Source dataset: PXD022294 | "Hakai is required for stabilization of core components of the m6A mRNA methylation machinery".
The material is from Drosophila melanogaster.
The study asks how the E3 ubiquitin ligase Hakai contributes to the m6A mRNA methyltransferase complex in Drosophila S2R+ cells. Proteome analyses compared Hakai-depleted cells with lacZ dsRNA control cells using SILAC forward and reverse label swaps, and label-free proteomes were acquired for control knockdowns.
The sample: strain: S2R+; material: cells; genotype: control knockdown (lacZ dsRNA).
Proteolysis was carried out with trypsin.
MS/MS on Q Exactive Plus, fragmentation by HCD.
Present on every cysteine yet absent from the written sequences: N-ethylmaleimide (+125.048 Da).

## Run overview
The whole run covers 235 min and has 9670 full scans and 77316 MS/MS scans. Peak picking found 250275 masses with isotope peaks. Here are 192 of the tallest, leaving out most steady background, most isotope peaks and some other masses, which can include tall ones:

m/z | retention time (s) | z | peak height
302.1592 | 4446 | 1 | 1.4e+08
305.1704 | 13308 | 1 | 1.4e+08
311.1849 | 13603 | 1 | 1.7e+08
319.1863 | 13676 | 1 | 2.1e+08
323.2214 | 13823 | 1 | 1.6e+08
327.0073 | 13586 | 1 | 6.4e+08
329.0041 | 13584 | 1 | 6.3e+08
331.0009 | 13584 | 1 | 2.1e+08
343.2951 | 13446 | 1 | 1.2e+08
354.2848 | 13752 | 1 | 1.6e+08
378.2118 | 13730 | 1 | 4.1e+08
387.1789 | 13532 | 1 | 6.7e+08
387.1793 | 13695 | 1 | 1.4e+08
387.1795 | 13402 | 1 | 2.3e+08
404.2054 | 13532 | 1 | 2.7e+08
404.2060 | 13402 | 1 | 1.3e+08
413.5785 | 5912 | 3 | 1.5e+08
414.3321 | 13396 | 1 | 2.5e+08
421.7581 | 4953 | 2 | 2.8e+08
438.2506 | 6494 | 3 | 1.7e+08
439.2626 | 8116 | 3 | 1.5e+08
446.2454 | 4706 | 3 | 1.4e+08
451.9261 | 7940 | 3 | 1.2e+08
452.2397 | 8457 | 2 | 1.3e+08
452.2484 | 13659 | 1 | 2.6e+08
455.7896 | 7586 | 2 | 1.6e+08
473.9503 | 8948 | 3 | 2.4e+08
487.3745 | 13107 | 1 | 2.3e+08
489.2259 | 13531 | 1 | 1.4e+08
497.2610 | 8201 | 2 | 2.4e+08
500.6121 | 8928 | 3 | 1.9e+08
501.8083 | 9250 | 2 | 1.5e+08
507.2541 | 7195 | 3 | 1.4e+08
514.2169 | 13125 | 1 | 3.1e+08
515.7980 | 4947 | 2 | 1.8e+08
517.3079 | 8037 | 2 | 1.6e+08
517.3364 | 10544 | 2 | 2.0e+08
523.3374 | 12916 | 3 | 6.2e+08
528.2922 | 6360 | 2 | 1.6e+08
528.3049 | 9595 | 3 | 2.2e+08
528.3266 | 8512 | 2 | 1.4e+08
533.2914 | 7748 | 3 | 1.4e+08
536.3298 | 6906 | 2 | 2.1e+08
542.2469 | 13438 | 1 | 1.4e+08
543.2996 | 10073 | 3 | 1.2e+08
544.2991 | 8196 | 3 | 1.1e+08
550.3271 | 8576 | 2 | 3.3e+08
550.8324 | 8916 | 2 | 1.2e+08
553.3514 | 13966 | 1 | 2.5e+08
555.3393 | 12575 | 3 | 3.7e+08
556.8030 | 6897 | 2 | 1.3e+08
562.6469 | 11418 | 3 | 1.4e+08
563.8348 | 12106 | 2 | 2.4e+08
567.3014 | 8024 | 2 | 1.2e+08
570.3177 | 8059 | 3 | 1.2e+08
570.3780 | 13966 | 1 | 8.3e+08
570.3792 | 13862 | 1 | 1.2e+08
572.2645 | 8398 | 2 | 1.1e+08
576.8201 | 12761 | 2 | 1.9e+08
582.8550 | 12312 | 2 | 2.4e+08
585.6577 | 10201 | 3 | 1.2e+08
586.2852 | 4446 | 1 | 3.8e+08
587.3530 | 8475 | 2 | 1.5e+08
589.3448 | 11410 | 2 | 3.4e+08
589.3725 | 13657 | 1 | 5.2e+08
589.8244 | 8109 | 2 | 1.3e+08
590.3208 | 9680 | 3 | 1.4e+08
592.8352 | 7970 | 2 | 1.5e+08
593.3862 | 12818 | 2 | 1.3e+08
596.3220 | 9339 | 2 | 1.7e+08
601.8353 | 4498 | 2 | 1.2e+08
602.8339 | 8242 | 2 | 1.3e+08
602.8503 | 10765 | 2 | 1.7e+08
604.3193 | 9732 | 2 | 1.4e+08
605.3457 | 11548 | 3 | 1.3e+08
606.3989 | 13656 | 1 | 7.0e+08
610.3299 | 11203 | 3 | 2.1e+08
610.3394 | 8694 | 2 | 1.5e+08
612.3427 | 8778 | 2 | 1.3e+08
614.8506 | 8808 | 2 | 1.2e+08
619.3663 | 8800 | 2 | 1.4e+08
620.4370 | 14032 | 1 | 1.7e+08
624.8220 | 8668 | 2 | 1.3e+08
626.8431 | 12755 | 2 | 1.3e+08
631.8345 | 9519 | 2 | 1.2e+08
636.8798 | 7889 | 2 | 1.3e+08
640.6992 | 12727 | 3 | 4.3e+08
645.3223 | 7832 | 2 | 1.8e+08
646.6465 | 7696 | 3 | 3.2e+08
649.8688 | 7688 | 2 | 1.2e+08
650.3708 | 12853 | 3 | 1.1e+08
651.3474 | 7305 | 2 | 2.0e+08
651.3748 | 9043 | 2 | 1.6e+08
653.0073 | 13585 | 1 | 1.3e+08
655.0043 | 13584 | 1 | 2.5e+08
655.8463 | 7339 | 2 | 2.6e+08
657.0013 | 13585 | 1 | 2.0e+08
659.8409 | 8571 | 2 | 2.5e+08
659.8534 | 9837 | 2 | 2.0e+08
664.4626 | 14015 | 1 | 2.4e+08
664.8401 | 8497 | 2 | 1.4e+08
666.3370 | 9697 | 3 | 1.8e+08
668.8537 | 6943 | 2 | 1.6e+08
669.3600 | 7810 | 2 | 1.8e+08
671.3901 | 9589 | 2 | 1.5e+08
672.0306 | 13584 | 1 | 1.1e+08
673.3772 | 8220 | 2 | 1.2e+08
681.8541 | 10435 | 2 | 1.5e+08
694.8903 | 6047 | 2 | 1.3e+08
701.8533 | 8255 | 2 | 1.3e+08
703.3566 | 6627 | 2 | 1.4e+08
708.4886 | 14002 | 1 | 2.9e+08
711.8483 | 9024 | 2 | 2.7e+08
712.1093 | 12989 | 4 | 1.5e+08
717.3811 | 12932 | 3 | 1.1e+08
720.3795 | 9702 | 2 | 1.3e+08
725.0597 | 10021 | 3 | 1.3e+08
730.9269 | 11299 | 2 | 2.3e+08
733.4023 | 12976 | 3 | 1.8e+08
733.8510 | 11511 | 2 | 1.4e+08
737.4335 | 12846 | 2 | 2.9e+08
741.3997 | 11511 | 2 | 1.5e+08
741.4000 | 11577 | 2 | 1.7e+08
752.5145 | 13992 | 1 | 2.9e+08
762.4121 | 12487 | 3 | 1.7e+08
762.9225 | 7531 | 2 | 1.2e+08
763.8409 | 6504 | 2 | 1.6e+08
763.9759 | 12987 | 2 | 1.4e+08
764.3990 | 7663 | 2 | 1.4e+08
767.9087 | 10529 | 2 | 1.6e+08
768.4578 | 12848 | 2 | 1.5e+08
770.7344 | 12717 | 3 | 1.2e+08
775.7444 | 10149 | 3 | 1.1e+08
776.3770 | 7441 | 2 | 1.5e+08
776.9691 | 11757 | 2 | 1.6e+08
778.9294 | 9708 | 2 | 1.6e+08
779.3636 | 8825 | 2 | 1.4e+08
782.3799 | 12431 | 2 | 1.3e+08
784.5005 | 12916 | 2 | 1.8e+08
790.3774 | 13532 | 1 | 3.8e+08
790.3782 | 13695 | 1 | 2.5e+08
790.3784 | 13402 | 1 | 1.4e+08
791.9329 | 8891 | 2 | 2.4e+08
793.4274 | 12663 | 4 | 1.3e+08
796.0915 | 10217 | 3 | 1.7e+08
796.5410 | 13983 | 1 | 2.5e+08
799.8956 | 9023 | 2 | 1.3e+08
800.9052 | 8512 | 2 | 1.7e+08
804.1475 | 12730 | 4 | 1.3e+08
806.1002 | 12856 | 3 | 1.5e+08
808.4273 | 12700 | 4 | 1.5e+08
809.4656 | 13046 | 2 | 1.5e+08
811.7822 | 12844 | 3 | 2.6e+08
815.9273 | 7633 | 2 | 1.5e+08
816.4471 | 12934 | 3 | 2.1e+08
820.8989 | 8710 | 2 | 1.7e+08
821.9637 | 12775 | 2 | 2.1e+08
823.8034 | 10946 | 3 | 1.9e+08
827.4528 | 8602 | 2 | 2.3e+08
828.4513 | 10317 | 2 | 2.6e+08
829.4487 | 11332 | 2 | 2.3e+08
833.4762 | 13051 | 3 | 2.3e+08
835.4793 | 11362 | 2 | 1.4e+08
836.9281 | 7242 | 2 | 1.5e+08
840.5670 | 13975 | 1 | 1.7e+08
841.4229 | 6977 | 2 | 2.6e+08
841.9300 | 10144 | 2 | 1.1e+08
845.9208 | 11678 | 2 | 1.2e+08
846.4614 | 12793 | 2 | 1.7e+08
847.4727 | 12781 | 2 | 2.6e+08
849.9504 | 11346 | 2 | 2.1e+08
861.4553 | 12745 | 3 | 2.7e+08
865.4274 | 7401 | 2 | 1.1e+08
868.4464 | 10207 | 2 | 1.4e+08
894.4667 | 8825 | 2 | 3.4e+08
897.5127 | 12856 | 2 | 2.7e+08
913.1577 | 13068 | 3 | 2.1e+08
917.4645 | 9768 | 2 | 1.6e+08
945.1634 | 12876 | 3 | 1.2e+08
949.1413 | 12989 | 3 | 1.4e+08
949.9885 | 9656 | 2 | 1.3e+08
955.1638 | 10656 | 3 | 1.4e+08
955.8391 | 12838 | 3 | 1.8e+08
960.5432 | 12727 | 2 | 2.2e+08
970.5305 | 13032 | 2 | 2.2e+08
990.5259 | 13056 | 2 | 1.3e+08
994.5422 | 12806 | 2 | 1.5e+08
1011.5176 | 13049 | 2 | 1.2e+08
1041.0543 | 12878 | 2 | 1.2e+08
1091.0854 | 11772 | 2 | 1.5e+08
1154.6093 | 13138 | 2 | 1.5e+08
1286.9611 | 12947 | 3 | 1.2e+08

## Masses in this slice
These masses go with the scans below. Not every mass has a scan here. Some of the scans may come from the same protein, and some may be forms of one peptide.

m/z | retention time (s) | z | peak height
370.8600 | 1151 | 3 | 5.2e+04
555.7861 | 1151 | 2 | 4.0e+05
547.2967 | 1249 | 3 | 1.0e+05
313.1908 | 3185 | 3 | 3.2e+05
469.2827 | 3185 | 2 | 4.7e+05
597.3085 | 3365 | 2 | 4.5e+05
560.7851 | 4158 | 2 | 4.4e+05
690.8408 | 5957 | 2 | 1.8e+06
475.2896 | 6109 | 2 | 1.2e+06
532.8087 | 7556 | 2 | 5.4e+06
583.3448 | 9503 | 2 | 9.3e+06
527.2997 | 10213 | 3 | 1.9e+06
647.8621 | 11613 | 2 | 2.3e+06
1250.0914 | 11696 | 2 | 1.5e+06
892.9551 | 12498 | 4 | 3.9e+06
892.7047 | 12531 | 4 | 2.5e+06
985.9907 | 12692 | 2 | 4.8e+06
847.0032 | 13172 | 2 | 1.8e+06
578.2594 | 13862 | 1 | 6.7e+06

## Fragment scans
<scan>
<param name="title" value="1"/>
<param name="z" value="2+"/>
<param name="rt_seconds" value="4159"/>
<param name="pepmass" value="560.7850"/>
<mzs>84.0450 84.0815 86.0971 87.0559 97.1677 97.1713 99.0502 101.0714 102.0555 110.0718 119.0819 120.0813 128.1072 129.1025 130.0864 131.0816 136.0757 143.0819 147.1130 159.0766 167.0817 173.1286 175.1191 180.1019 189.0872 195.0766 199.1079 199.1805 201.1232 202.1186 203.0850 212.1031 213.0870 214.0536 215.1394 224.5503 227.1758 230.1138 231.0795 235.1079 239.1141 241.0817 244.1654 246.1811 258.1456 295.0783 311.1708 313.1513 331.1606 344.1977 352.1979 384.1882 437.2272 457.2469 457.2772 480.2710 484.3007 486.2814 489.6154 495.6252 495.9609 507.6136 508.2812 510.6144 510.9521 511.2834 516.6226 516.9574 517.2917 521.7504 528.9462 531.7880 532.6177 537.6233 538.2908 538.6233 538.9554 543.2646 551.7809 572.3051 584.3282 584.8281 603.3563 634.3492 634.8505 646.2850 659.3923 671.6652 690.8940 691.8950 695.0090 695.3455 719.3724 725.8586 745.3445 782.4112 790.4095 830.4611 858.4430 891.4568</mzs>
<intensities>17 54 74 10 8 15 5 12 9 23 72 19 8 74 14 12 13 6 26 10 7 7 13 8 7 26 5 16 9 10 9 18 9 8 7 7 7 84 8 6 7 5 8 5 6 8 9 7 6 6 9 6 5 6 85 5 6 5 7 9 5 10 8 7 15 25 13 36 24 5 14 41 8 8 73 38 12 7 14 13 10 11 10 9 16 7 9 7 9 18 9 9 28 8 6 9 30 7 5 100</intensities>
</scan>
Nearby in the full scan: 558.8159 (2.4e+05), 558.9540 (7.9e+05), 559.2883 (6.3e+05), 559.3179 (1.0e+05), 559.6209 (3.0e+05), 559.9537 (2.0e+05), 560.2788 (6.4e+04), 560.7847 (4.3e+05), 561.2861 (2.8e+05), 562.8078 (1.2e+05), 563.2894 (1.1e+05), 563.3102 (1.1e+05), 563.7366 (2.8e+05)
Peptide call: TQTAFDPNVK, very strong, 99%
Protein: Uncharacterized protein, isoform C (CG1295, M9MRV7)
Identified fragments: [(84.0450, "immonium Q-17"), (84.0815, "immonium K-17"), (87.0559, "immonium N"), (101.0714, "immonium Q"), (120.0813, "immonium F"), (129.1025, "y1-18"), (130.0864, "y1-17"), (147.1130, "y1"), (202.1186, "a2"), (212.1031, "b2-18"), (213.0870, "b2-17"), (230.1138, "b2"), (246.1811, "y2"), (311.1708, "internal-PNV"), (313.1513, "b3-18"), (331.1606, "b3"), (384.1882, "b4-18"), (437.2272, "y8-18^2"), (457.2772, "y4"), (551.7809, "precursor-18^2"), (572.3051, "y5"), (646.2850, "b6-18"), (719.3724, "y6"), (790.4095, "y7"), (891.4568, "y8")]

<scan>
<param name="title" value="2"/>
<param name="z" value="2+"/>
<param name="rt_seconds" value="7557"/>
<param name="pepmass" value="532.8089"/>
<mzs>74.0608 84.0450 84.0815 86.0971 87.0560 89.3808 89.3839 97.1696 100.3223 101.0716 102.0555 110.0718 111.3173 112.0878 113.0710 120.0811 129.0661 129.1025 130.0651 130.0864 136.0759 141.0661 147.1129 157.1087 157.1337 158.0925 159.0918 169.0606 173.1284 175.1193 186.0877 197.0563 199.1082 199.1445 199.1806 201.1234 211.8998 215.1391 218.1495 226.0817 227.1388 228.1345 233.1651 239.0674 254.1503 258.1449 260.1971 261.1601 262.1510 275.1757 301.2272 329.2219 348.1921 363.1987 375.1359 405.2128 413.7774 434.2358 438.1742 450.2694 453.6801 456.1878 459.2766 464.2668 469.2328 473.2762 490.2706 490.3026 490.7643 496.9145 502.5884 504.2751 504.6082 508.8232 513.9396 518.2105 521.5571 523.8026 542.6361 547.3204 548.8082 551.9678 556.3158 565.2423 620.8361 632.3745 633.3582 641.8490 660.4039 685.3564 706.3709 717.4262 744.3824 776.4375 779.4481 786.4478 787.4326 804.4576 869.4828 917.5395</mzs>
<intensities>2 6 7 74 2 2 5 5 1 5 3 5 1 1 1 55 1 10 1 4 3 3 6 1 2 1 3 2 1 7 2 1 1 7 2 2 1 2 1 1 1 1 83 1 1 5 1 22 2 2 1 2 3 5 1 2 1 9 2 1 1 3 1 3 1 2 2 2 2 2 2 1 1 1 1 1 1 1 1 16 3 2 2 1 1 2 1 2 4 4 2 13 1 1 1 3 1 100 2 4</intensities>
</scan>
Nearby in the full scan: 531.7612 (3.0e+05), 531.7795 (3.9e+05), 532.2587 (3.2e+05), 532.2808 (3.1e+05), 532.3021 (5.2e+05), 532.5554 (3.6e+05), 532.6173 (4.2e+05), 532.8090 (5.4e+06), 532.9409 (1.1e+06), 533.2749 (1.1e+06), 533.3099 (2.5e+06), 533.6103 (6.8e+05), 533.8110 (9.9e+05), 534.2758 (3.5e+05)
Peptide call: FISGLLATSR, very strong, 99%
Protein: Uncharacterized protein, isoform C (CG1295, M9MRV7)
Identified fragments: [(74.0608, "immonium T"), (86.0971, "immonium L/I"), (112.0878, "immonium R-17"), (120.0811, "immonium F"), (157.1087, "y1-18"), (158.0925, "y1-17"), (173.1284, "internal-IS-28"), (175.1193, "y1"), (201.1234, "internal-IS"), (233.1651, "a2"), (258.1449, "internal-ISG"), (261.1601, "b2"), (262.1510, "y2"), (348.1921, "b3"), (363.1987, "y3"), (405.2128, "b4"), (434.2358, "y4"), (450.2694, "y9-18^2"), (459.2766, "y9^2"), (523.8026, "precursor-18^2"), (547.3204, "y5"), (660.4039, "y6"), (717.4262, "y7"), (786.4478, "y8-18"), (787.4326, "y8-17"), (804.4576, "y8"), (917.5395, "y9")]

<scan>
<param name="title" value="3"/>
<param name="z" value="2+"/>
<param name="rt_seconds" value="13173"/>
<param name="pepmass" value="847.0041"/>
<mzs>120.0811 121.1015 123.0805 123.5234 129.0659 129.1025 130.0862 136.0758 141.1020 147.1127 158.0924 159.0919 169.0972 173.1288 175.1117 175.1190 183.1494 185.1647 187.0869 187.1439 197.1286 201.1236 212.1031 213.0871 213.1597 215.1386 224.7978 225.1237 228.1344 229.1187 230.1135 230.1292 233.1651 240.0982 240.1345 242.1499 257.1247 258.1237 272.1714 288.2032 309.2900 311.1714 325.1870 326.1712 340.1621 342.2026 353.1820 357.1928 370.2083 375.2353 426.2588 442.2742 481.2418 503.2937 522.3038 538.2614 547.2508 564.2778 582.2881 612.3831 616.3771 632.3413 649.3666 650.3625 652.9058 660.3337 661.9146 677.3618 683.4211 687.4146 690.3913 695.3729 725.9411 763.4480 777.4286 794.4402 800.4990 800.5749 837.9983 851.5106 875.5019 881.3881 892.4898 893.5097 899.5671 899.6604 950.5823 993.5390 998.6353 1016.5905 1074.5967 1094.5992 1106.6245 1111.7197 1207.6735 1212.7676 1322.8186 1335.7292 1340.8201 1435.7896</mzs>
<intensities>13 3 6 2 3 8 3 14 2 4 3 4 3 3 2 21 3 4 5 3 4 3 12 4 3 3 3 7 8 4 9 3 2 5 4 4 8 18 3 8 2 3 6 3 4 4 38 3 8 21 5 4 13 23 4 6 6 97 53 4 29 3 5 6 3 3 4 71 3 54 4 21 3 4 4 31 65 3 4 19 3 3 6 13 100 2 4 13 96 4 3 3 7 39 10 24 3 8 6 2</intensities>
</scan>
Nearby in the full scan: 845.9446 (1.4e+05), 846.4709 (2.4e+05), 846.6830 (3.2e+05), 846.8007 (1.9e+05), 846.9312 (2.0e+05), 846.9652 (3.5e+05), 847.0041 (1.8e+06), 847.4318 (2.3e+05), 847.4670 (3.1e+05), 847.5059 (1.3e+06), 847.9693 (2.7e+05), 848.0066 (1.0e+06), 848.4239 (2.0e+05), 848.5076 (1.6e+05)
Peptide call: [Gln->pyro-Glu]-QLQQTLVVIALQSLR, very strong, 99%
Protein: Uncharacterized protein, isoform C (CG1295, M9MRV7)
Identified fragments: [(158.0924, "y1-17"), (173.1288, "internal-SL-28"), (175.1190, "y1"), (185.1647, "internal-LV-28"), (187.1439, "internal-TL-28"), (197.1286, "a2"), (201.1236, "internal-SL"), (212.1031, "internal-QT-18"), (213.1597, "internal-LV"), (215.1386, "internal-TL"), (225.1237, "b2"), (230.1135, "internal-QT"), (242.1499, "internal-LQ"), (257.1247, "internal-QQ"), (288.2032, "y2"), (325.1870, "a3"), (353.1820, "b3"), (370.2083, "internal-LQQ"), (375.2353, "y3"), (481.2418, "b4"), (503.2937, "y4"), (564.2778, "b5-18"), (582.2881, "b5"), (616.3771, "y5"), (661.9146, "y12-18^2"), (677.3618, "b6-18"), (687.4146, "y6"), (695.3729, "b6"), (725.9411, "y13-18^2"), (794.4402, "b7"), (800.4990, "y7"), (837.9983, "precursor-18^2"), (875.5019, "b8-18"), (893.5097, "b8"), (899.5671, "y8"), (998.6353, "y9"), (1111.7197, "y10"), (1212.7676, "y11"), (1322.8186, "y12-18"), (1340.8201, "y12")]

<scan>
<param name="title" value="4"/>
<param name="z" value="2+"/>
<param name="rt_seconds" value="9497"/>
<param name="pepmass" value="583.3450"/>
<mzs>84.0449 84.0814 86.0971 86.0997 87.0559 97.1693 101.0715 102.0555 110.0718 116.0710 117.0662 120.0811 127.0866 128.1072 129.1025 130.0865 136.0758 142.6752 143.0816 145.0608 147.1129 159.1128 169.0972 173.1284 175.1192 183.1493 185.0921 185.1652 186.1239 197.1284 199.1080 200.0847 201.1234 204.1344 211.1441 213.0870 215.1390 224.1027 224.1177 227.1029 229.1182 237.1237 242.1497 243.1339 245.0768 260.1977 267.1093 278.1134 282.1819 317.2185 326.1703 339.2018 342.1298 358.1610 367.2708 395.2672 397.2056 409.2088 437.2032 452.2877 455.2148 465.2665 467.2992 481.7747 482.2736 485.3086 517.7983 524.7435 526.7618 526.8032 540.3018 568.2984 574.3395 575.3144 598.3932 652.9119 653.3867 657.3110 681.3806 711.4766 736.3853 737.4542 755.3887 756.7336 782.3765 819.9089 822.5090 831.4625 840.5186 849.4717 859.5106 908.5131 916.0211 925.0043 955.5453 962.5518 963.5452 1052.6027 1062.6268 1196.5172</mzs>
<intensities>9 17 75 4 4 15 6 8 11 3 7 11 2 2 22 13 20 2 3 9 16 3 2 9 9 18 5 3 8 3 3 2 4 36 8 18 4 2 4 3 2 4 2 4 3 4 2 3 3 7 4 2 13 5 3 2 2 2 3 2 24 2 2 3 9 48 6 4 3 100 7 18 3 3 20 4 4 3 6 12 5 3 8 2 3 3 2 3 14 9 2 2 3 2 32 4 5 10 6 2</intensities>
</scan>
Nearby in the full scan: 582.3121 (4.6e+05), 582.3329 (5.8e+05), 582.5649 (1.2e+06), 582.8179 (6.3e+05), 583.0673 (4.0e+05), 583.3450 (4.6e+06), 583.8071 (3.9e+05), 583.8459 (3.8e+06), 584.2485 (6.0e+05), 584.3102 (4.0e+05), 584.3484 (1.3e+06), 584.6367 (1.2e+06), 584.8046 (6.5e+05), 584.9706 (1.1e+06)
Peptide call: LPDELLPAIGK, very strong, 99%
Protein: Uncharacterized protein, isoform C (CG1295, M9MRV7)
Identified fragments: [(84.0449, "immonium E-18"), (84.0814, "immonium K-17"), (86.0971, "immonium L/I"), (102.0555, "immonium E"), (129.1025, "y1-18"), (130.0865, "y1-17"), (147.1129, "y1"), (169.0972, "internal-PA"), (183.1493, "a2"), (185.0921, "internal-PD-28"), (186.1239, "y2-18"), (204.1344, "y2"), (211.1441, "b2"), (213.0870, "internal-PD"), (215.1390, "internal-EL-28"), (242.1497, "internal-AIG"), (243.1339, "internal-EL"), (245.0768, "internal-DE"), (282.1819, "internal-LPA"), (317.2185, "y3"), (326.1703, "b3"), (339.2018, "internal-PAIG"), (342.1298, "internal-PDE"), (358.1610, "internal-DEL"), (395.2672, "internal-LLPA"), (437.2032, "b4-18"), (455.2148, "b4"), (485.3086, "y5"), (517.7983, "y10-18^2"), (526.8032, "y10^2"), (540.3018, "a5"), (568.2984, "b5"), (574.3395, "precursor-18^2"), (598.3932, "y6"), (653.3867, "a6"), (681.3806, "b6"), (711.4766, "y7"), (822.5090, "y8-18"), (831.4625, "b8-18"), (840.5186, "y8"), (849.4717, "b8"), (955.5453, "y9"), (962.5518, "b9"), (1052.6027, "y10")]

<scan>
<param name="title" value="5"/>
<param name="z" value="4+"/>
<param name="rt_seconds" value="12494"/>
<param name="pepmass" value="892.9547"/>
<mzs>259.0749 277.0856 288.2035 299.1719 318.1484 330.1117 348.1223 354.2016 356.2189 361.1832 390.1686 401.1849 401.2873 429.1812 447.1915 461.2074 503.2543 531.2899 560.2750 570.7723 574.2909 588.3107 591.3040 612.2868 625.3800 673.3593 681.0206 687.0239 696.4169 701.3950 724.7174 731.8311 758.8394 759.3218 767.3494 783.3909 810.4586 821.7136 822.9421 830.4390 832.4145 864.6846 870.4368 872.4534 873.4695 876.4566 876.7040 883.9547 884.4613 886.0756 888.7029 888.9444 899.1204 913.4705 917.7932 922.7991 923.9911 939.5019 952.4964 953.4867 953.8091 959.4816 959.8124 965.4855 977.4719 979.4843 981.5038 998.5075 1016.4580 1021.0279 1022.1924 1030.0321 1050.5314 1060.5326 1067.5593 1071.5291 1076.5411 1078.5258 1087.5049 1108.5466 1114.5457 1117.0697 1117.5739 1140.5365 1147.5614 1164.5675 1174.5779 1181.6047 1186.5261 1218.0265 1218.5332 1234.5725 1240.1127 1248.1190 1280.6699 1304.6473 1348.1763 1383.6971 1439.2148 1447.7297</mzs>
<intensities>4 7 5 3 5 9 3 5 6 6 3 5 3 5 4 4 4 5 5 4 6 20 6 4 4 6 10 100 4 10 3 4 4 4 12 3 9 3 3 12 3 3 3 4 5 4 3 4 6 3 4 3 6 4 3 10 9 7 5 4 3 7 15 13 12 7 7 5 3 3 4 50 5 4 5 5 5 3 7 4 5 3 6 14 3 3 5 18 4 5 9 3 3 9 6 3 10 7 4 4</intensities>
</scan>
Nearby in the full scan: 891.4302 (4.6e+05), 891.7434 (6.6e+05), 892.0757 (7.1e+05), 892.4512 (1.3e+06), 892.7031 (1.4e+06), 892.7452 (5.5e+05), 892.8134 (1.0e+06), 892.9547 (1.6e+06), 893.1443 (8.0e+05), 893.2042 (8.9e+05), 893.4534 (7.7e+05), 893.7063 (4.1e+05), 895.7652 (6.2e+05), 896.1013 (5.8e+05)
Peptide call: ILEM[Oxidation]AVQASLFDLSEHGSQTLVNQENASHILR as its M+2 isotope, very strong, 99%
Protein: Uncharacterized protein, isoform C (CG1295, M9MRV7)
Identified fragments: [(288.2035, "y2"), (299.1719, "internal-AVQ"), (318.1484, "internal-M[Oxidation]AV"), (330.1117, "internal-EM[Oxidation]A-18"), (348.1223, "internal-EM[Oxidation]A"), (356.2189, "b3"), (390.1686, "internal-LEM[Oxidation]"), (401.2873, "y3"), (447.1915, "internal-EM[Oxidation]AV"), (461.2074, "internal-LEM[Oxidation]A"), (503.2543, "b4"), (574.2909, "b5"), (591.3040, "y10^2"), (625.3800, "y5"), (673.3593, "b6"), (696.4169, "y6"), (783.3909, "y21^3"), (810.4586, "y7"), (832.4145, "y22^3"), (872.4534, "b8"), (876.4566, "precursor-64^4"), (876.7040, "precursor-64^4 M+1"), (883.9547, "y16^2"), (884.4613, "y16^2 M+1"), (899.1204, "y24^3"), (922.7991, "y25^3"), (939.5019, "y8"), (952.4964, "y17^2"), (959.4816, "b9"), (965.4855, "y26^3"), (998.5075, "y27^3"), (1022.1924, "y28^3"), (1050.5314, "y9-17"), (1060.5326, "y19^2"), (1067.5593, "y9"), (1078.5258, "b20-18^2"), (1117.0697, "y20^2"), (1117.5739, "y20^2 M+1"), (1164.5675, "y10-17"), (1174.5779, "y21^2"), (1181.6047, "y10"), (1248.1190, "y22^2"), (1280.6699, "y11"), (1348.1763, "y24^2"), (1383.6971, "y25^2"), (1439.2148, "y26-17^2")]

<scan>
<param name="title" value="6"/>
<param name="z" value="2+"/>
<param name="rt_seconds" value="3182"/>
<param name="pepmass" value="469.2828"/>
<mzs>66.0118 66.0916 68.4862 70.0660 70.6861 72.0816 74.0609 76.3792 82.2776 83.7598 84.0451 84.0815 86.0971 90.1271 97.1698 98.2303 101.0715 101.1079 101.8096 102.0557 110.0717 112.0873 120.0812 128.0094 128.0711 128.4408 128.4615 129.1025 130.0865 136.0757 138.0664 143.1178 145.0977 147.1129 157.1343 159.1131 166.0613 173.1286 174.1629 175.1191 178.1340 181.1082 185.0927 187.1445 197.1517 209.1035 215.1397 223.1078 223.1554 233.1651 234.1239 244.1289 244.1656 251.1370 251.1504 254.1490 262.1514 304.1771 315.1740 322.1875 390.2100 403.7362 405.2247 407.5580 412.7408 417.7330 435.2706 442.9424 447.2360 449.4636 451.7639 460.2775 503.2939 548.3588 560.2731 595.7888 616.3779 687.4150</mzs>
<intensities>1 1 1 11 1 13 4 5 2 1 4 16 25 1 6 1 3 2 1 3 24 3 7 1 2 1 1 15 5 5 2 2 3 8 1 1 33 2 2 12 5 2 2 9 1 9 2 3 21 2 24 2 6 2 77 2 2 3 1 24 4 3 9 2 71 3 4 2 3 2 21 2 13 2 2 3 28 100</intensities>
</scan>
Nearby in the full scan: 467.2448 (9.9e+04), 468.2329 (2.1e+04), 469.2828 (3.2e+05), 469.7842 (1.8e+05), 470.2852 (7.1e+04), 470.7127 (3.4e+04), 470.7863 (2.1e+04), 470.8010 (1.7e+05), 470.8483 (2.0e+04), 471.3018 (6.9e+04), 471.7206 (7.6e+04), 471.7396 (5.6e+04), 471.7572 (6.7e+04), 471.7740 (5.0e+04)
Peptide call: LHAILQSR, very strong, 99%
Protein: Uncharacterized protein, isoform C (CG1295, M9MRV7)
Identified fragments: [(84.0451, "immonium Q-17"), (86.0971, "immonium L/I"), (101.0715, "immonium Q"), (110.0717, "immonium H"), (112.0873, "immonium R-17"), (175.1191, "y1"), (181.1082, "internal-HA-28"), (209.1035, "internal-HA"), (223.1554, "a2"), (251.1504, "b2"), (262.1514, "y2"), (304.1771, "b3-18"), (322.1875, "b3"), (390.2100, "y3"), (403.7362, "y7-18^2"), (412.7408, "y7^2"), (435.2706, "b4"), (460.2775, "precursor-18^2"), (503.2939, "y4"), (548.3588, "b5"), (616.3779, "y5"), (687.4150, "y6")]

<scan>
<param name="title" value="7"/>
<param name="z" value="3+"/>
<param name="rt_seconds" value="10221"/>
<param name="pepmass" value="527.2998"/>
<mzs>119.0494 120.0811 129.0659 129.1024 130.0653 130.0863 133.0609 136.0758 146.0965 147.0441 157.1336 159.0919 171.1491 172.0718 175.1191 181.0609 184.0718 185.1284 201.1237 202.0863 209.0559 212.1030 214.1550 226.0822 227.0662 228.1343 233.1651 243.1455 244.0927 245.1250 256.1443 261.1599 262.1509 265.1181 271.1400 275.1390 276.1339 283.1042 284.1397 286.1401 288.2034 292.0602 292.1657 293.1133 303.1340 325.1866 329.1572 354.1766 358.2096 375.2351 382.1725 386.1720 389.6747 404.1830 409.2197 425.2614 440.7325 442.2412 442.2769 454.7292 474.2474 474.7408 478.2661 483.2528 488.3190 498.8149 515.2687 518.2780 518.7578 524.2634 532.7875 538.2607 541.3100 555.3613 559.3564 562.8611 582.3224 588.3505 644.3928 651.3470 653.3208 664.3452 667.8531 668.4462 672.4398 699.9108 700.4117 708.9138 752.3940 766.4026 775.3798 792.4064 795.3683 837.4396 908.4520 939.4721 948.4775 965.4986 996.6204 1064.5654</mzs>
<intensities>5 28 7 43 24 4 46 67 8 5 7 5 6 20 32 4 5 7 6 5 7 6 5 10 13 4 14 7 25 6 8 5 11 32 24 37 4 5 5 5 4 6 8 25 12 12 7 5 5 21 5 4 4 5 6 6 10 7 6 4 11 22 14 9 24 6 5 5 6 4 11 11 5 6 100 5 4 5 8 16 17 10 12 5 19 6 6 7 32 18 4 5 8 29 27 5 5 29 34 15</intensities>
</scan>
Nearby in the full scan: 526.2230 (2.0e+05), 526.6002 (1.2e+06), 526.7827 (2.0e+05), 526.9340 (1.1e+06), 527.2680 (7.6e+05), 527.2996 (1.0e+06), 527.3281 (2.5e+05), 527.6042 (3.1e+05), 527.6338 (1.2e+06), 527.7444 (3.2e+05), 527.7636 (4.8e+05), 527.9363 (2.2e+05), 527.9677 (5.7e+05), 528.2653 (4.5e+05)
Peptide call: YEYKPNLIAILSR, very strong, 99%
Protein: Uncharacterized protein, isoform C (CG1295, M9MRV7)
Identified fragments: [(136.0758, "immonium Y"), (175.1191, "y1"), (245.1250, "y2-17"), (262.1509, "y2"), (265.1181, "a2"), (293.1133, "b2"), (325.1866, "internal-PNL"), (358.2096, "y3-17"), (375.2351, "y3"), (389.6747, "b6-17^2"), (454.7292, "b7^2"), (488.3190, "y4"), (498.8149, "y9^2"), (559.3564, "y5"), (562.8611, "y10^2"), (644.3928, "y11^2"), (672.4398, "y6"), (699.9108, "y12-18^2"), (700.4117, "y12-18^2 M+1"), (708.9138, "y12^2"), (795.3683, "b6"), (908.4520, "b7"), (996.6204, "y9")]

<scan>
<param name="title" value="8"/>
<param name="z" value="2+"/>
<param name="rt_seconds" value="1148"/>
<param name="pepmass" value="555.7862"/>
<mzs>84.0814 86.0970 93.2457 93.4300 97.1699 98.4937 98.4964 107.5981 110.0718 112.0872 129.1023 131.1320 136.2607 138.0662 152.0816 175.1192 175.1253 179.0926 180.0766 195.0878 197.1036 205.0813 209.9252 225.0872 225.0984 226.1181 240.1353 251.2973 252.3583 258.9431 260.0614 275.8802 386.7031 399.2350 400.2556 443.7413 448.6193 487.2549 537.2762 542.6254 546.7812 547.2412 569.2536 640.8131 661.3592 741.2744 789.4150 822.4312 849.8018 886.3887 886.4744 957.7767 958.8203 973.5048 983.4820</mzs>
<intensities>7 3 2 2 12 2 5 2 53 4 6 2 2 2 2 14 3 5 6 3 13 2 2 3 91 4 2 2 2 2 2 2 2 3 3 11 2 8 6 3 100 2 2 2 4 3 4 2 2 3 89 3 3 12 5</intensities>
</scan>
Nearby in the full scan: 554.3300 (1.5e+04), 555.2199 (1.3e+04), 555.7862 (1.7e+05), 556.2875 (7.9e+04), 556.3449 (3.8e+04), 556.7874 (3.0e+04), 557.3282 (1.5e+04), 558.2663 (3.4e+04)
Peptide call: HSPQSASQLR, very strong, 99%
Protein: Uncharacterized protein, isoform C (CG1295, M9MRV7)
Identified fragments: [(86.0970, "immonium L/I"), (110.0718, "immonium H"), (112.0872, "immonium R-17"), (175.1192, "y1"), (197.1036, "a2"), (225.0984, "b2"), (226.1181, "internal-PQ"), (386.7031, "y7-17^2"), (399.2350, "y3-17"), (443.7413, "y8^2"), (487.2549, "y9^2"), (546.7812, "precursor-18^2"), (661.3592, "y6"), (789.4150, "y7"), (886.4744, "y8"), (973.5048, "y9")]

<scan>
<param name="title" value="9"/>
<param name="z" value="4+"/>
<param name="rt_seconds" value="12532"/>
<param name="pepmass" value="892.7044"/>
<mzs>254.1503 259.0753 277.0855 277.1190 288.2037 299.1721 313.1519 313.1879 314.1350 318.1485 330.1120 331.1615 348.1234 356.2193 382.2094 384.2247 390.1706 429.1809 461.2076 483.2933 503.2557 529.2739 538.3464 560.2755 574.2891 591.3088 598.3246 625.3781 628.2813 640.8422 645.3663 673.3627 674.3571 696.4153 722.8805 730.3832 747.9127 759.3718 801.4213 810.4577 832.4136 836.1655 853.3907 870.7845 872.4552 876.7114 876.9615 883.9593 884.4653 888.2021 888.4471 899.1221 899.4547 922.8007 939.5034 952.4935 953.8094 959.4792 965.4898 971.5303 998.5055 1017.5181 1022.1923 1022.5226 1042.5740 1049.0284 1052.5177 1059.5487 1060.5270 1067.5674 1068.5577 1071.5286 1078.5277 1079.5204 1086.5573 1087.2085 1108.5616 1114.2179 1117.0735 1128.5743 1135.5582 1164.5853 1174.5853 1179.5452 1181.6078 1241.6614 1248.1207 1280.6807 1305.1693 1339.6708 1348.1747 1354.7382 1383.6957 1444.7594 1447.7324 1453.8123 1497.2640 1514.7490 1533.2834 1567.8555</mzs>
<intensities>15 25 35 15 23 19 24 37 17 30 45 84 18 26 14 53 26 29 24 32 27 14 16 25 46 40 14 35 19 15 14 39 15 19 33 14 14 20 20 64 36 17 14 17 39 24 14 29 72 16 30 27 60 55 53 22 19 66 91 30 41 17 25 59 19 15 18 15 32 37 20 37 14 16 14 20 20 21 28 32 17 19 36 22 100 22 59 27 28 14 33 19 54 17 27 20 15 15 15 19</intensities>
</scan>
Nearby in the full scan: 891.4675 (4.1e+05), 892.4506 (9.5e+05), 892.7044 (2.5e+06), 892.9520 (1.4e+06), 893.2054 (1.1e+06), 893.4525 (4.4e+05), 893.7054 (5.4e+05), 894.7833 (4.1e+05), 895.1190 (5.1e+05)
Peptide call: ILEM[Oxidation]AVQASLFDLSEHGSQTLVNQENASHILR as its M+1 isotope, very strong, 99%
Protein: Uncharacterized protein, isoform C (CG1295, M9MRV7)
Identified fragments: [(259.0753, "internal-EM[Oxidation]-18"), (277.0855, "internal-EM[Oxidation]"), (288.2037, "y2"), (299.1721, "internal-AVQ"), (313.1879, "y5^2"), (318.1485, "internal-M[Oxidation]AV"), (330.1120, "internal-EM[Oxidation]A-18"), (348.1234, "internal-EM[Oxidation]A"), (356.2193, "b3"), (390.1706, "internal-LEM[Oxidation]"), (461.2076, "internal-LEM[Oxidation]A"), (503.2557, "b4"), (538.3464, "y4"), (574.2891, "b5"), (591.3088, "y10^2"), (625.3781, "y5"), (640.8422, "y11^2"), (645.3663, "a6"), (673.3627, "b6"), (696.4153, "y6"), (747.9127, "y13^2"), (801.4213, "b7"), (810.4577, "y7"), (832.4136, "y22^3"), (872.4552, "b8"), (883.9593, "y16^2"), (884.4653, "y16^2 M+1"), (888.2021, "precursor-17^4"), (888.4471, "precursor-17^4 M+1"), (899.1221, "y24^3"), (899.4547, "y24^3 M+1"), (922.8007, "y25^3"), (939.5034, "y8"), (952.4935, "y17^2"), (959.4792, "b9"), (965.4898, "y26^3"), (998.5055, "y27^3"), (1022.1923, "y28^3"), (1022.5226, "y28^3 M+1"), (1060.5270, "y19^2"), (1067.5674, "y9"), (1078.5277, "b20-18^2"), (1108.5616, "y20-17^2"), (1114.2179, "y30^3"), (1117.0735, "y20^2"), (1135.5582, "b21-17^2"), (1164.5853, "y10-17"), (1174.5853, "y21^2"), (1181.6078, "y10"), (1248.1207, "y22^2"), (1280.6807, "y11"), (1339.6708, "y24-17^2"), (1348.1747, "y24^2"), (1383.6957, "y25^2"), (1447.7324, "b13"), (1497.2640, "y27^2")]

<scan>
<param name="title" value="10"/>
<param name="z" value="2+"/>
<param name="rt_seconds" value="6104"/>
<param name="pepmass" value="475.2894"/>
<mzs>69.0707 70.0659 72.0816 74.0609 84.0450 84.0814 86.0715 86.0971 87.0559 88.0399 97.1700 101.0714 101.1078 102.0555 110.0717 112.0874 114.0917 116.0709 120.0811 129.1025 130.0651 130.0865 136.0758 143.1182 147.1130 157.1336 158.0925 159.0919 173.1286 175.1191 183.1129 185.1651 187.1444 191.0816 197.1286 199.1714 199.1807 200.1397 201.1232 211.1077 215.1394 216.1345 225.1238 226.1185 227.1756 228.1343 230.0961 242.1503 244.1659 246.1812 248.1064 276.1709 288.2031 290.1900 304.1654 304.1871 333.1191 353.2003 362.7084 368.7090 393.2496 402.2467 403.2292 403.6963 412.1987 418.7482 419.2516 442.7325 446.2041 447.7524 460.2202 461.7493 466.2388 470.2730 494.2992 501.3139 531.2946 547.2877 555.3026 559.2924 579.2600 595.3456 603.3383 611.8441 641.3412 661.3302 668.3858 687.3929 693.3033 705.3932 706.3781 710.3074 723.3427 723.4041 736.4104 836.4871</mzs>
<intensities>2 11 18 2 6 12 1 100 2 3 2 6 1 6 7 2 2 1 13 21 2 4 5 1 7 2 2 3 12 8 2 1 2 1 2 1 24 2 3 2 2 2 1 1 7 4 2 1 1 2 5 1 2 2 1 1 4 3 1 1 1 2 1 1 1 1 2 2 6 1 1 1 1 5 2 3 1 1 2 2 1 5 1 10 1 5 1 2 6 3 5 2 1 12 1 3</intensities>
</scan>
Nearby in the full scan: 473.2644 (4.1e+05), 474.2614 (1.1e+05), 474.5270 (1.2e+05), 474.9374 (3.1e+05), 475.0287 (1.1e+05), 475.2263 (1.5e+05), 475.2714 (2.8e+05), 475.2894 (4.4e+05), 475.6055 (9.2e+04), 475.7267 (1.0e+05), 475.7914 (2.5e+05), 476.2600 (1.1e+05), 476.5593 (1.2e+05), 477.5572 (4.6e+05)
Peptide call: LLQTTFVK, very strong, 99%
Protein: Uncharacterized protein, isoform C (CG1295, M9MRV7)
Identified fragments: [(72.0816, "immonium V"), (74.0609, "immonium T"), (84.0450, "immonium Q-17"), (84.0814, "immonium K-17"), (86.0971, "immonium L/I"), (101.0714, "immonium Q"), (101.1078, "immonium K"), (120.0811, "immonium F"), (129.1025, "y1-18"), (130.0865, "y1-17"), (147.1130, "y1"), (199.1807, "a2"), (227.1756, "b2"), (242.1503, "internal-LQ"), (246.1812, "y2"), (353.2003, "y6-18^2"), (393.2496, "y3"), (418.7482, "y7^2"), (494.2992, "y4"), (595.3456, "y5"), (705.3932, "y6-18"), (706.3781, "y6-17"), (723.4041, "y6"), (836.4871, "y7")]

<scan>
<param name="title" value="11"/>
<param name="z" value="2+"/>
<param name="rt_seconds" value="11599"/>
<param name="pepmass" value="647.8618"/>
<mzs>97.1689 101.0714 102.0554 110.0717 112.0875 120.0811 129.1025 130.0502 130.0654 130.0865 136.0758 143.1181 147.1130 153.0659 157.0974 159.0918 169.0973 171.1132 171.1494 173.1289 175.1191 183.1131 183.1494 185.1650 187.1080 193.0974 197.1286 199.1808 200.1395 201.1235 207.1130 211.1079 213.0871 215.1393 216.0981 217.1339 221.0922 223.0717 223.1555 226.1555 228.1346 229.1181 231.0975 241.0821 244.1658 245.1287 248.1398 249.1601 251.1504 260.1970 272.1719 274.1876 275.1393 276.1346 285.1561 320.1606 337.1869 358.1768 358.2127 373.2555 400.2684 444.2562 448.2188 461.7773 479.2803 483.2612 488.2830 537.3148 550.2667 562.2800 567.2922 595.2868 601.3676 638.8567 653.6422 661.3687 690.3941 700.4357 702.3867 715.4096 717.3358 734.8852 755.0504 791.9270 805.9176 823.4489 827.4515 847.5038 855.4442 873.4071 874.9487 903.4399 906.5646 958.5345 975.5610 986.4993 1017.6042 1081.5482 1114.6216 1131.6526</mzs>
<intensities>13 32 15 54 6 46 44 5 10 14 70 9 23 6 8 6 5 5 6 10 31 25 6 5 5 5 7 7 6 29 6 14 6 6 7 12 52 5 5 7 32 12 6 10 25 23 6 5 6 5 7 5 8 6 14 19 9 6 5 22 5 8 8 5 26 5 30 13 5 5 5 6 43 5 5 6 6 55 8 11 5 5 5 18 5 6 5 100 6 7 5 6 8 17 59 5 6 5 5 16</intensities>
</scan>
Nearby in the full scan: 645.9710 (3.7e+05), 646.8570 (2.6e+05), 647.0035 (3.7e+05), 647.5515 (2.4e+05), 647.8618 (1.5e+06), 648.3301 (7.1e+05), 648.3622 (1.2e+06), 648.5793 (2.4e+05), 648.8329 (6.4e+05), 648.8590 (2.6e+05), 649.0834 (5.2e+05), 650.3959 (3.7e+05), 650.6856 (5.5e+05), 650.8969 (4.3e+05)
Peptide call: YGVQFVLDVVR, very strong, 99%
Protein: Uncharacterized protein, isoform C (CG1295, M9MRV7)
Identified fragments: [(101.0714, "immonium Q"), (112.0875, "immonium R-17"), (120.0811, "immonium F"), (129.1025, "internal-GV-28"), (136.0758, "immonium Y"), (157.0974, "internal-GV"), (175.1191, "y1"), (193.0974, "a2"), (200.1395, "internal-VQ-28"), (201.1235, "internal-LD-28"), (221.0922, "b2"), (228.1346, "internal-VQ"), (229.1181, "internal-LD"), (248.1398, "internal-QF-28"), (274.1876, "y2"), (276.1346, "internal-QF"), (285.1561, "internal-GVQ"), (320.1606, "b3"), (373.2555, "y3"), (448.2188, "b4"), (479.2803, "y8-18^2"), (488.2830, "y4"), (567.2922, "a5"), (595.2868, "b5"), (601.3676, "y5"), (638.8567, "precursor-18^2"), (700.4357, "y6"), (847.5038, "y7"), (958.5345, "y8-17"), (975.5610, "y8"), (1114.6216, "y10-17"), (1131.6526, "y10")]

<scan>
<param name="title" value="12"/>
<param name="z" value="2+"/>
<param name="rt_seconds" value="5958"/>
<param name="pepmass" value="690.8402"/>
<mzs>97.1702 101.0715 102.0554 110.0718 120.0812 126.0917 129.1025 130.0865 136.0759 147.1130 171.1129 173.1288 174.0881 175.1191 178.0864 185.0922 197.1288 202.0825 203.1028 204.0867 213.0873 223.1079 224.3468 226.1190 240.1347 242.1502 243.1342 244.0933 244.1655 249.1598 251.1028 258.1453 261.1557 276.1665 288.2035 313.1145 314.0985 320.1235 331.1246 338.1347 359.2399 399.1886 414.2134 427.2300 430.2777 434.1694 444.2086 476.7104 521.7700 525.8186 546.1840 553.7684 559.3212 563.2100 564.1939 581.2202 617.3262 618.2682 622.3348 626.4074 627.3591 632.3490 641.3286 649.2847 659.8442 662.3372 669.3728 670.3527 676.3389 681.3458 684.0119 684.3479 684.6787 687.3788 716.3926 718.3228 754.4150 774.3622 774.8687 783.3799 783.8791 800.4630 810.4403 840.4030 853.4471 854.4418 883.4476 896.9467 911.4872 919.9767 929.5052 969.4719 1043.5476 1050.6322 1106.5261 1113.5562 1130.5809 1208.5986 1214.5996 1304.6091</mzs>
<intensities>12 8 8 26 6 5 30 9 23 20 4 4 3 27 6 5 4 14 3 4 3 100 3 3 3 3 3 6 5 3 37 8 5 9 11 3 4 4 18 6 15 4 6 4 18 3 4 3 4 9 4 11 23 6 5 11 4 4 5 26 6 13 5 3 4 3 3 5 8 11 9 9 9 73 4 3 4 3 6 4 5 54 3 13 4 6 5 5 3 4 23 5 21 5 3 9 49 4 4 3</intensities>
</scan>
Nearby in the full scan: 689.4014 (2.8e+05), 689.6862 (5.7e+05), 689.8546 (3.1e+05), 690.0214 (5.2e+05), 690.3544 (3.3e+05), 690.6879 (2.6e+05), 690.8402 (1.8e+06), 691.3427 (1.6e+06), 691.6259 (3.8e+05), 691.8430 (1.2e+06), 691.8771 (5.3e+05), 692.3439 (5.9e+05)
Peptide call: SYSNEIQEAAIR, very strong, 99%
Protein: Uncharacterized protein, isoform C (CG1295, M9MRV7)
Identified fragments: [(101.0715, "immonium Q"), (102.0554, "immonium E"), (136.0759, "immonium Y"), (174.0881, "internal-SN-28"), (175.1191, "y1"), (202.0825, "internal-SN"), (223.1079, "a2"), (242.1502, "internal-IQ"), (243.1342, "internal-EI"), (244.0933, "internal-NE"), (251.1028, "b2"), (288.2035, "y2"), (313.1145, "internal-SNE-18"), (320.1235, "b3-18"), (331.1246, "internal-SNE"), (338.1347, "b3"), (359.2399, "y3"), (430.2777, "y4"), (434.1694, "b4-18"), (444.2086, "internal-SNEI"), (559.3212, "y5"), (563.2100, "b5-18"), (564.1939, "b5-17"), (581.2202, "b5"), (669.3728, "y6-18"), (670.3527, "y6-17"), (687.3788, "y6"), (800.4630, "y7"), (911.4872, "y8-18"), (929.5052, "y8"), (1043.5476, "y9"), (1113.5562, "y10-17"), (1130.5809, "y10")]

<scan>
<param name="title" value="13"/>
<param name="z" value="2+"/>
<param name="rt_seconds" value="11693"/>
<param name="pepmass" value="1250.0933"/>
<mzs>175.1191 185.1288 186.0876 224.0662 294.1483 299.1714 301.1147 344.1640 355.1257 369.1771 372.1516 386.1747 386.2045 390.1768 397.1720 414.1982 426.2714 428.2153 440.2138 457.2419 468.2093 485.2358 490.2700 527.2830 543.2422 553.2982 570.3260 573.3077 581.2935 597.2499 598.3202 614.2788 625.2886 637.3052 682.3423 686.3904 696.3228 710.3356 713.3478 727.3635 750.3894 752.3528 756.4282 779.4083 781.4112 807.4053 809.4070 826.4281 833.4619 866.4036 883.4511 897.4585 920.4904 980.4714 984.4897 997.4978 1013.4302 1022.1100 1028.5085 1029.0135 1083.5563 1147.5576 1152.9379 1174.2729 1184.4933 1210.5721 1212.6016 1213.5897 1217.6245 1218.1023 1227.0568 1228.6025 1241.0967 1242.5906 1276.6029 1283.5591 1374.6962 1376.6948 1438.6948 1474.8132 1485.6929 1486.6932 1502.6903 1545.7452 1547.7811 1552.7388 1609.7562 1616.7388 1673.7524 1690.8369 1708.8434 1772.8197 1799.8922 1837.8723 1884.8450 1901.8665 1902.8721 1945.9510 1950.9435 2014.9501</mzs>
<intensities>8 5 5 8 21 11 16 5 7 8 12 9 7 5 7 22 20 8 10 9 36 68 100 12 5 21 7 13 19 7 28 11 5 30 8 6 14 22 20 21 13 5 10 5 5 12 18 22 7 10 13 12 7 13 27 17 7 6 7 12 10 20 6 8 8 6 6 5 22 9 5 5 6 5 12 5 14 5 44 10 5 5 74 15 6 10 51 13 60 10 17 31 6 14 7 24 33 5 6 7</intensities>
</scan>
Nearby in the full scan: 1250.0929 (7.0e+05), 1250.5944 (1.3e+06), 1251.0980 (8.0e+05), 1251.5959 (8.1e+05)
Peptide call: ALDNAIEVGNPEEYSFLM[Oxidation]PVM[Oxidation]K, very strong, 99%
Protein: Uncharacterized protein, isoform C (CG1295, M9MRV7)
Identified fragments: [(185.1288, "b2"), (186.0876, "internal-NA"), (294.1483, "y2"), (299.1714, "internal-NAI"), (301.1147, "internal-DNA"), (344.1640, "internal-M[Oxidation]PV"), (386.2045, "a4"), (397.1720, "b4-17"), (414.1982, "b4"), (426.2714, "y4-64"), (428.2153, "internal-NAIE"), (457.2419, "a5"), (468.2093, "b5-17"), (485.2358, "b5"), (490.2700, "y4"), (570.3260, "a6"), (573.3077, "y5-64"), (581.2935, "b6-17"), (598.3202, "b6"), (637.3052, "y5"), (686.3904, "y6-64"), (710.3356, "b7-17"), (727.3635, "b7"), (750.3894, "y6"), (809.4070, "b8-17"), (826.4281, "b8"), (833.4619, "y7-64"), (883.4511, "b9"), (897.4585, "y7"), (920.4904, "y8-64"), (980.4714, "b10-17"), (984.4897, "y8"), (997.4978, "b10"), (1083.5563, "y9-64"), (1147.5576, "y9"), (1212.6016, "y10-64"), (1218.1023, "precursor-64^2"), (1241.0967, "precursor-18^2"), (1276.6029, "y10"), (1438.6948, "y12-64"), (1502.6903, "y12"), (1552.7388, "y13-64"), (1609.7562, "y14-64"), (1616.7388, "y13"), (1673.7524, "y14"), (1772.8197, "y15"), (1837.8723, "y16-64"), (1884.8450, "y16-17"), (1901.8665, "y16"), (1902.8721, "y16 M+1"), (1950.9435, "y17-64"), (2014.9501, "y17")]

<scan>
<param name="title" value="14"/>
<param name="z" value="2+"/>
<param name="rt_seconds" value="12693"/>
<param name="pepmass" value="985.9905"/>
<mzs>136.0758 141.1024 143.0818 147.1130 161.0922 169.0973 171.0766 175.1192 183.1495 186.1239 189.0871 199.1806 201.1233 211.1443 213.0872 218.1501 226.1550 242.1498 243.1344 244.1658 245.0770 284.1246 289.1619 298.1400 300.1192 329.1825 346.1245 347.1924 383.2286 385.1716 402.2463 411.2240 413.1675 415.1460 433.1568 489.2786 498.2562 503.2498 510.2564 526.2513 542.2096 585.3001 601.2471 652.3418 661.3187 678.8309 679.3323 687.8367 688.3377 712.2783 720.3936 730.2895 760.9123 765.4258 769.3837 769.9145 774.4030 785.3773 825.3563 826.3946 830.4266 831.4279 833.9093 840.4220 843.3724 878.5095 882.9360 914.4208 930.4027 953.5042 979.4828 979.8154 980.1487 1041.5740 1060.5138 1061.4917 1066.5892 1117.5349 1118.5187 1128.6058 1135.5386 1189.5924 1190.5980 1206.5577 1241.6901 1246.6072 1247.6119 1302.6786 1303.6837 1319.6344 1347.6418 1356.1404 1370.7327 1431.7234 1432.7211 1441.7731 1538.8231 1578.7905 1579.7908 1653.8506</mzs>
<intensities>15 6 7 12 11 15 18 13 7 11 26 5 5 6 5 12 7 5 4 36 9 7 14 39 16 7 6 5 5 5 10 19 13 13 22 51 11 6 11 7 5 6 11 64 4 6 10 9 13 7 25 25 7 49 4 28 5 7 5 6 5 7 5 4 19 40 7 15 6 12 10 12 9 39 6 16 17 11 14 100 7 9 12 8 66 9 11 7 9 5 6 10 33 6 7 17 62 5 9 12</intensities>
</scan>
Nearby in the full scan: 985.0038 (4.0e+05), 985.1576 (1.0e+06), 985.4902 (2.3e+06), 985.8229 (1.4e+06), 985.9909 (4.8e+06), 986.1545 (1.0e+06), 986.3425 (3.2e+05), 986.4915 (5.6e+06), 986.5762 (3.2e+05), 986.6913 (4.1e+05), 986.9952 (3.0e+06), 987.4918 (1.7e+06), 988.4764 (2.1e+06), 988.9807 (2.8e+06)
Peptide call: STEDPAELSYLLYSINR, very strong, 99%
Protein: Uncharacterized protein, isoform C (CG1295, M9MRV7)
Identified fragments: [(136.0758, "immonium Y"), (141.1024, "internal-PA-28"), (161.0922, "a2"), (169.0973, "internal-PA"), (171.0766, "b2-18"), (175.1192, "y1"), (189.0871, "b2"), (201.1233, "internal-LS"), (213.0872, "internal-DP"), (243.1344, "internal-EL"), (245.0770, "internal-ED"), (284.1246, "internal-DPA"), (289.1619, "y2"), (298.1400, "internal-PAE"), (300.1192, "b3-18"), (346.1245, "internal-TED"), (402.2463, "y3"), (411.2240, "internal-PAEL"), (413.1675, "internal-EDPA"), (415.1460, "b4-18"), (433.1568, "b4"), (489.2786, "y4"), (498.2562, "internal-PAELS"), (601.2471, "b6"), (652.3418, "y5"), (661.3187, "internal-PAELSY"), (712.2783, "b7-18"), (730.2895, "b7"), (760.9123, "y13-18^2"), (765.4258, "y6"), (769.9145, "y13^2"), (825.3563, "b8-18"), (843.3724, "b8"), (878.5095, "y7"), (882.9360, "y15-18^2"), (930.4027, "b9"), (1041.5740, "y8"), (1128.6058, "y9"), (1206.5577, "b11"), (1241.6901, "y10"), (1319.6344, "b12"), (1370.7327, "y11"), (1441.7731, "y12"), (1538.8231, "y13"), (1653.8506, "y14")]

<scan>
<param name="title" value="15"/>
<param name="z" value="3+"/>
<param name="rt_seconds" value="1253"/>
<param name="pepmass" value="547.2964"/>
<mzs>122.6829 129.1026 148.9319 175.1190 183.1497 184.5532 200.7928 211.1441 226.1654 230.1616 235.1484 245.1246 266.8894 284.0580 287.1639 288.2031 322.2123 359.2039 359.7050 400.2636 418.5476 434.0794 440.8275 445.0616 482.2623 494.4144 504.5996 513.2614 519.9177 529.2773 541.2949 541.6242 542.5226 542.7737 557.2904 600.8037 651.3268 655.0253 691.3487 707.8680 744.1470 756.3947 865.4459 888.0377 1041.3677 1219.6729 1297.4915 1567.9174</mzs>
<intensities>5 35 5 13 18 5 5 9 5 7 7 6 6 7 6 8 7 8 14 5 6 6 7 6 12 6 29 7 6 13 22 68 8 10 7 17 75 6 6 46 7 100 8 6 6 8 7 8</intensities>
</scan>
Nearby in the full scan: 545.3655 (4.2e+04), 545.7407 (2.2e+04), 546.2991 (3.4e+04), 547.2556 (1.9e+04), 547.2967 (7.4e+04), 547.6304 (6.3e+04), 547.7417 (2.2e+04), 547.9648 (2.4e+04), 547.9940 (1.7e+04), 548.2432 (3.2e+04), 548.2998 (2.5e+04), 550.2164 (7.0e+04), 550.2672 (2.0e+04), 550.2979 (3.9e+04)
Peptide call: KPITSSPPDEEKRR, very strong, 99%
Protein: Uncharacterized protein, isoform C (CG1295, M9MRV7)
Identified fragments: [(175.1190, "y1"), (183.1497, "internal-PI-28"), (211.1441, "internal-PI"), (230.1616, "y3^2"), (322.2123, "b3-17"), (359.2039, "y5^2"), (504.5996, "y13^3"), (541.2949, "precursor-18^3"), (541.6242, "precursor-17^3"), (557.2904, "y9^2"), (600.8037, "y10^2"), (651.3268, "y11^2"), (707.8680, "y12^2"), (756.3947, "y13^2")]

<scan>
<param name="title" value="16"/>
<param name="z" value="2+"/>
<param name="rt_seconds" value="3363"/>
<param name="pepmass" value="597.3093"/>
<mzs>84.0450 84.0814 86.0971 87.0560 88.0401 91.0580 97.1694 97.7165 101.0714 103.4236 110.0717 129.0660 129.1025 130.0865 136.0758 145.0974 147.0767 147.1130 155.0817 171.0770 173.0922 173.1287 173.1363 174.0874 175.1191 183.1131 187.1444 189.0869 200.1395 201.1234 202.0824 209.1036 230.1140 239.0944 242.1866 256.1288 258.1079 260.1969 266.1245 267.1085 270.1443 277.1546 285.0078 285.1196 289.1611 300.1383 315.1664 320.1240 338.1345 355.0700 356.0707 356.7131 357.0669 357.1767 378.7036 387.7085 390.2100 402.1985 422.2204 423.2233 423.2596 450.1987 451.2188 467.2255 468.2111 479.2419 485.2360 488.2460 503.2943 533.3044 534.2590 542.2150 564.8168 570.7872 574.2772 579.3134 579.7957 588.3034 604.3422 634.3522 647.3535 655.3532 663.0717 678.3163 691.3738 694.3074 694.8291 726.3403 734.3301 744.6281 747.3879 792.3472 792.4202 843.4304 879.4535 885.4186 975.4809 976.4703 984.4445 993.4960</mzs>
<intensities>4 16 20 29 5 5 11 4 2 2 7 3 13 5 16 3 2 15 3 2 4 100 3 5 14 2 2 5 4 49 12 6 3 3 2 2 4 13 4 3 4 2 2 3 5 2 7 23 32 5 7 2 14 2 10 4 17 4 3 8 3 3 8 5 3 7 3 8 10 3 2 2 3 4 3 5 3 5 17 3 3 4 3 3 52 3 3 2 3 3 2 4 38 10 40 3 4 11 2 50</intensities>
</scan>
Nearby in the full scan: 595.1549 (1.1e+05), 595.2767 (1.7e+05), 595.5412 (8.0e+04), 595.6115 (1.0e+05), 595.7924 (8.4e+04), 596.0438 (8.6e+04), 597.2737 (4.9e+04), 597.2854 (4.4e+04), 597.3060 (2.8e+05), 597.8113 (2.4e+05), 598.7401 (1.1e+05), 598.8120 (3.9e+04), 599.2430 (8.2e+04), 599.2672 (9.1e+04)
Peptide call: SLNSTSTLTNR, very strong, 99%
Protein: Uncharacterized protein, isoform C (CG1295, M9MRV7)
Identified fragments: [(86.0971, "immonium L/I"), (87.0560, "immonium N"), (171.0770, "internal-ST-18"), (173.1287, "a2"), (174.0874, "internal-NS-28"), (175.1191, "y1"), (183.1131, "b2-18"), (189.0869, "internal-ST"), (201.1234, "b2"), (202.0824, "internal-NS"), (289.1611, "y2"), (315.1664, "b3"), (387.7085, "y7-18^2"), (390.2100, "y3"), (402.1985, "b4"), (485.2360, "b5-18"), (488.2460, "y9-18^2"), (503.2943, "y4"), (588.3034, "precursor-18^2"), (604.3422, "y5"), (691.3738, "y6"), (792.4202, "y7"), (879.4535, "y8"), (975.4809, "y9-18"), (976.4703, "y9-17"), (993.4960, "y9")]

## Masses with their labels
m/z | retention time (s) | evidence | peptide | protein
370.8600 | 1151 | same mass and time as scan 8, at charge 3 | HSPQSASQLR | Uncharacterized protein, isoform C (M9MRV7)
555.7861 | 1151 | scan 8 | HSPQSASQLR | Uncharacterized protein, isoform C (M9MRV7)
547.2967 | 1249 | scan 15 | KPITSSPPDEEKRR | Uncharacterized protein, isoform C (M9MRV7)
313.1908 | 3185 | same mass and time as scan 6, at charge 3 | LHAILQSR | Uncharacterized protein, isoform C (M9MRV7)
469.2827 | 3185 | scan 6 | LHAILQSR | Uncharacterized protein, isoform C (M9MRV7)
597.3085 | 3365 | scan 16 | SLNSTSTLTNR | Uncharacterized protein, isoform C (M9MRV7)
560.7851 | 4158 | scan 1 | TQTAFDPNVK | Uncharacterized protein, isoform C (M9MRV7)
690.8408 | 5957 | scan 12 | SYSNEIQEAAIR | Uncharacterized protein, isoform C (M9MRV7)
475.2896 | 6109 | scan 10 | LLQTTFVK | Uncharacterized protein, isoform C (M9MRV7)
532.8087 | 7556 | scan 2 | FISGLLATSR | Uncharacterized protein, isoform C (M9MRV7)
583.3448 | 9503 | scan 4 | LPDELLPAIGK | Uncharacterized protein, isoform C (M9MRV7)
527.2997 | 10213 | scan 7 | YEYKPNLIAILSR | Uncharacterized protein, isoform C (M9MRV7)
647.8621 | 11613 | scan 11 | YGVQFVLDVVR | Uncharacterized protein, isoform C (M9MRV7)
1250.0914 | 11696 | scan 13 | ALDNAIEVGNPEEYSFLM[Oxidation]PVM[Oxidation]K | Uncharacterized protein, isoform C (M9MRV7)
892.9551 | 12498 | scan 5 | ILEM[Oxidation]AVQASLFDLSEHGSQTLVNQENASHILR as its M+2 isotope | Uncharacterized protein, isoform C (M9MRV7)
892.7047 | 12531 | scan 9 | ILEM[Oxidation]AVQASLFDLSEHGSQTLVNQENASHILR as its M+1 isotope | Uncharacterized protein, isoform C (M9MRV7)
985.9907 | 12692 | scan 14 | STEDPAELSYLLYSINR | Uncharacterized protein, isoform C (M9MRV7)
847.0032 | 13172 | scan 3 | [Gln->pyro-Glu]-QLQQTLVVIALQSLR | Uncharacterized protein, isoform C (M9MRV7)
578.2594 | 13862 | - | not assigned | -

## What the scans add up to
- Scans 1, 2, 3, 4, 5, 6, 7, 8, 9, 10, 11, 12, 13, 14, 15 and 16: 15 peptides of Uncharacterized protein, isoform C (CG1295, M9MRV7). These scans cover residues 64-74, 120-132, 236-246, 430-439, 581-595, 800-809, 1090-1100, 1195-1216, 1293-1300, 1324-1337, 1557-1588 and 1662-1708 of its 2754 residues.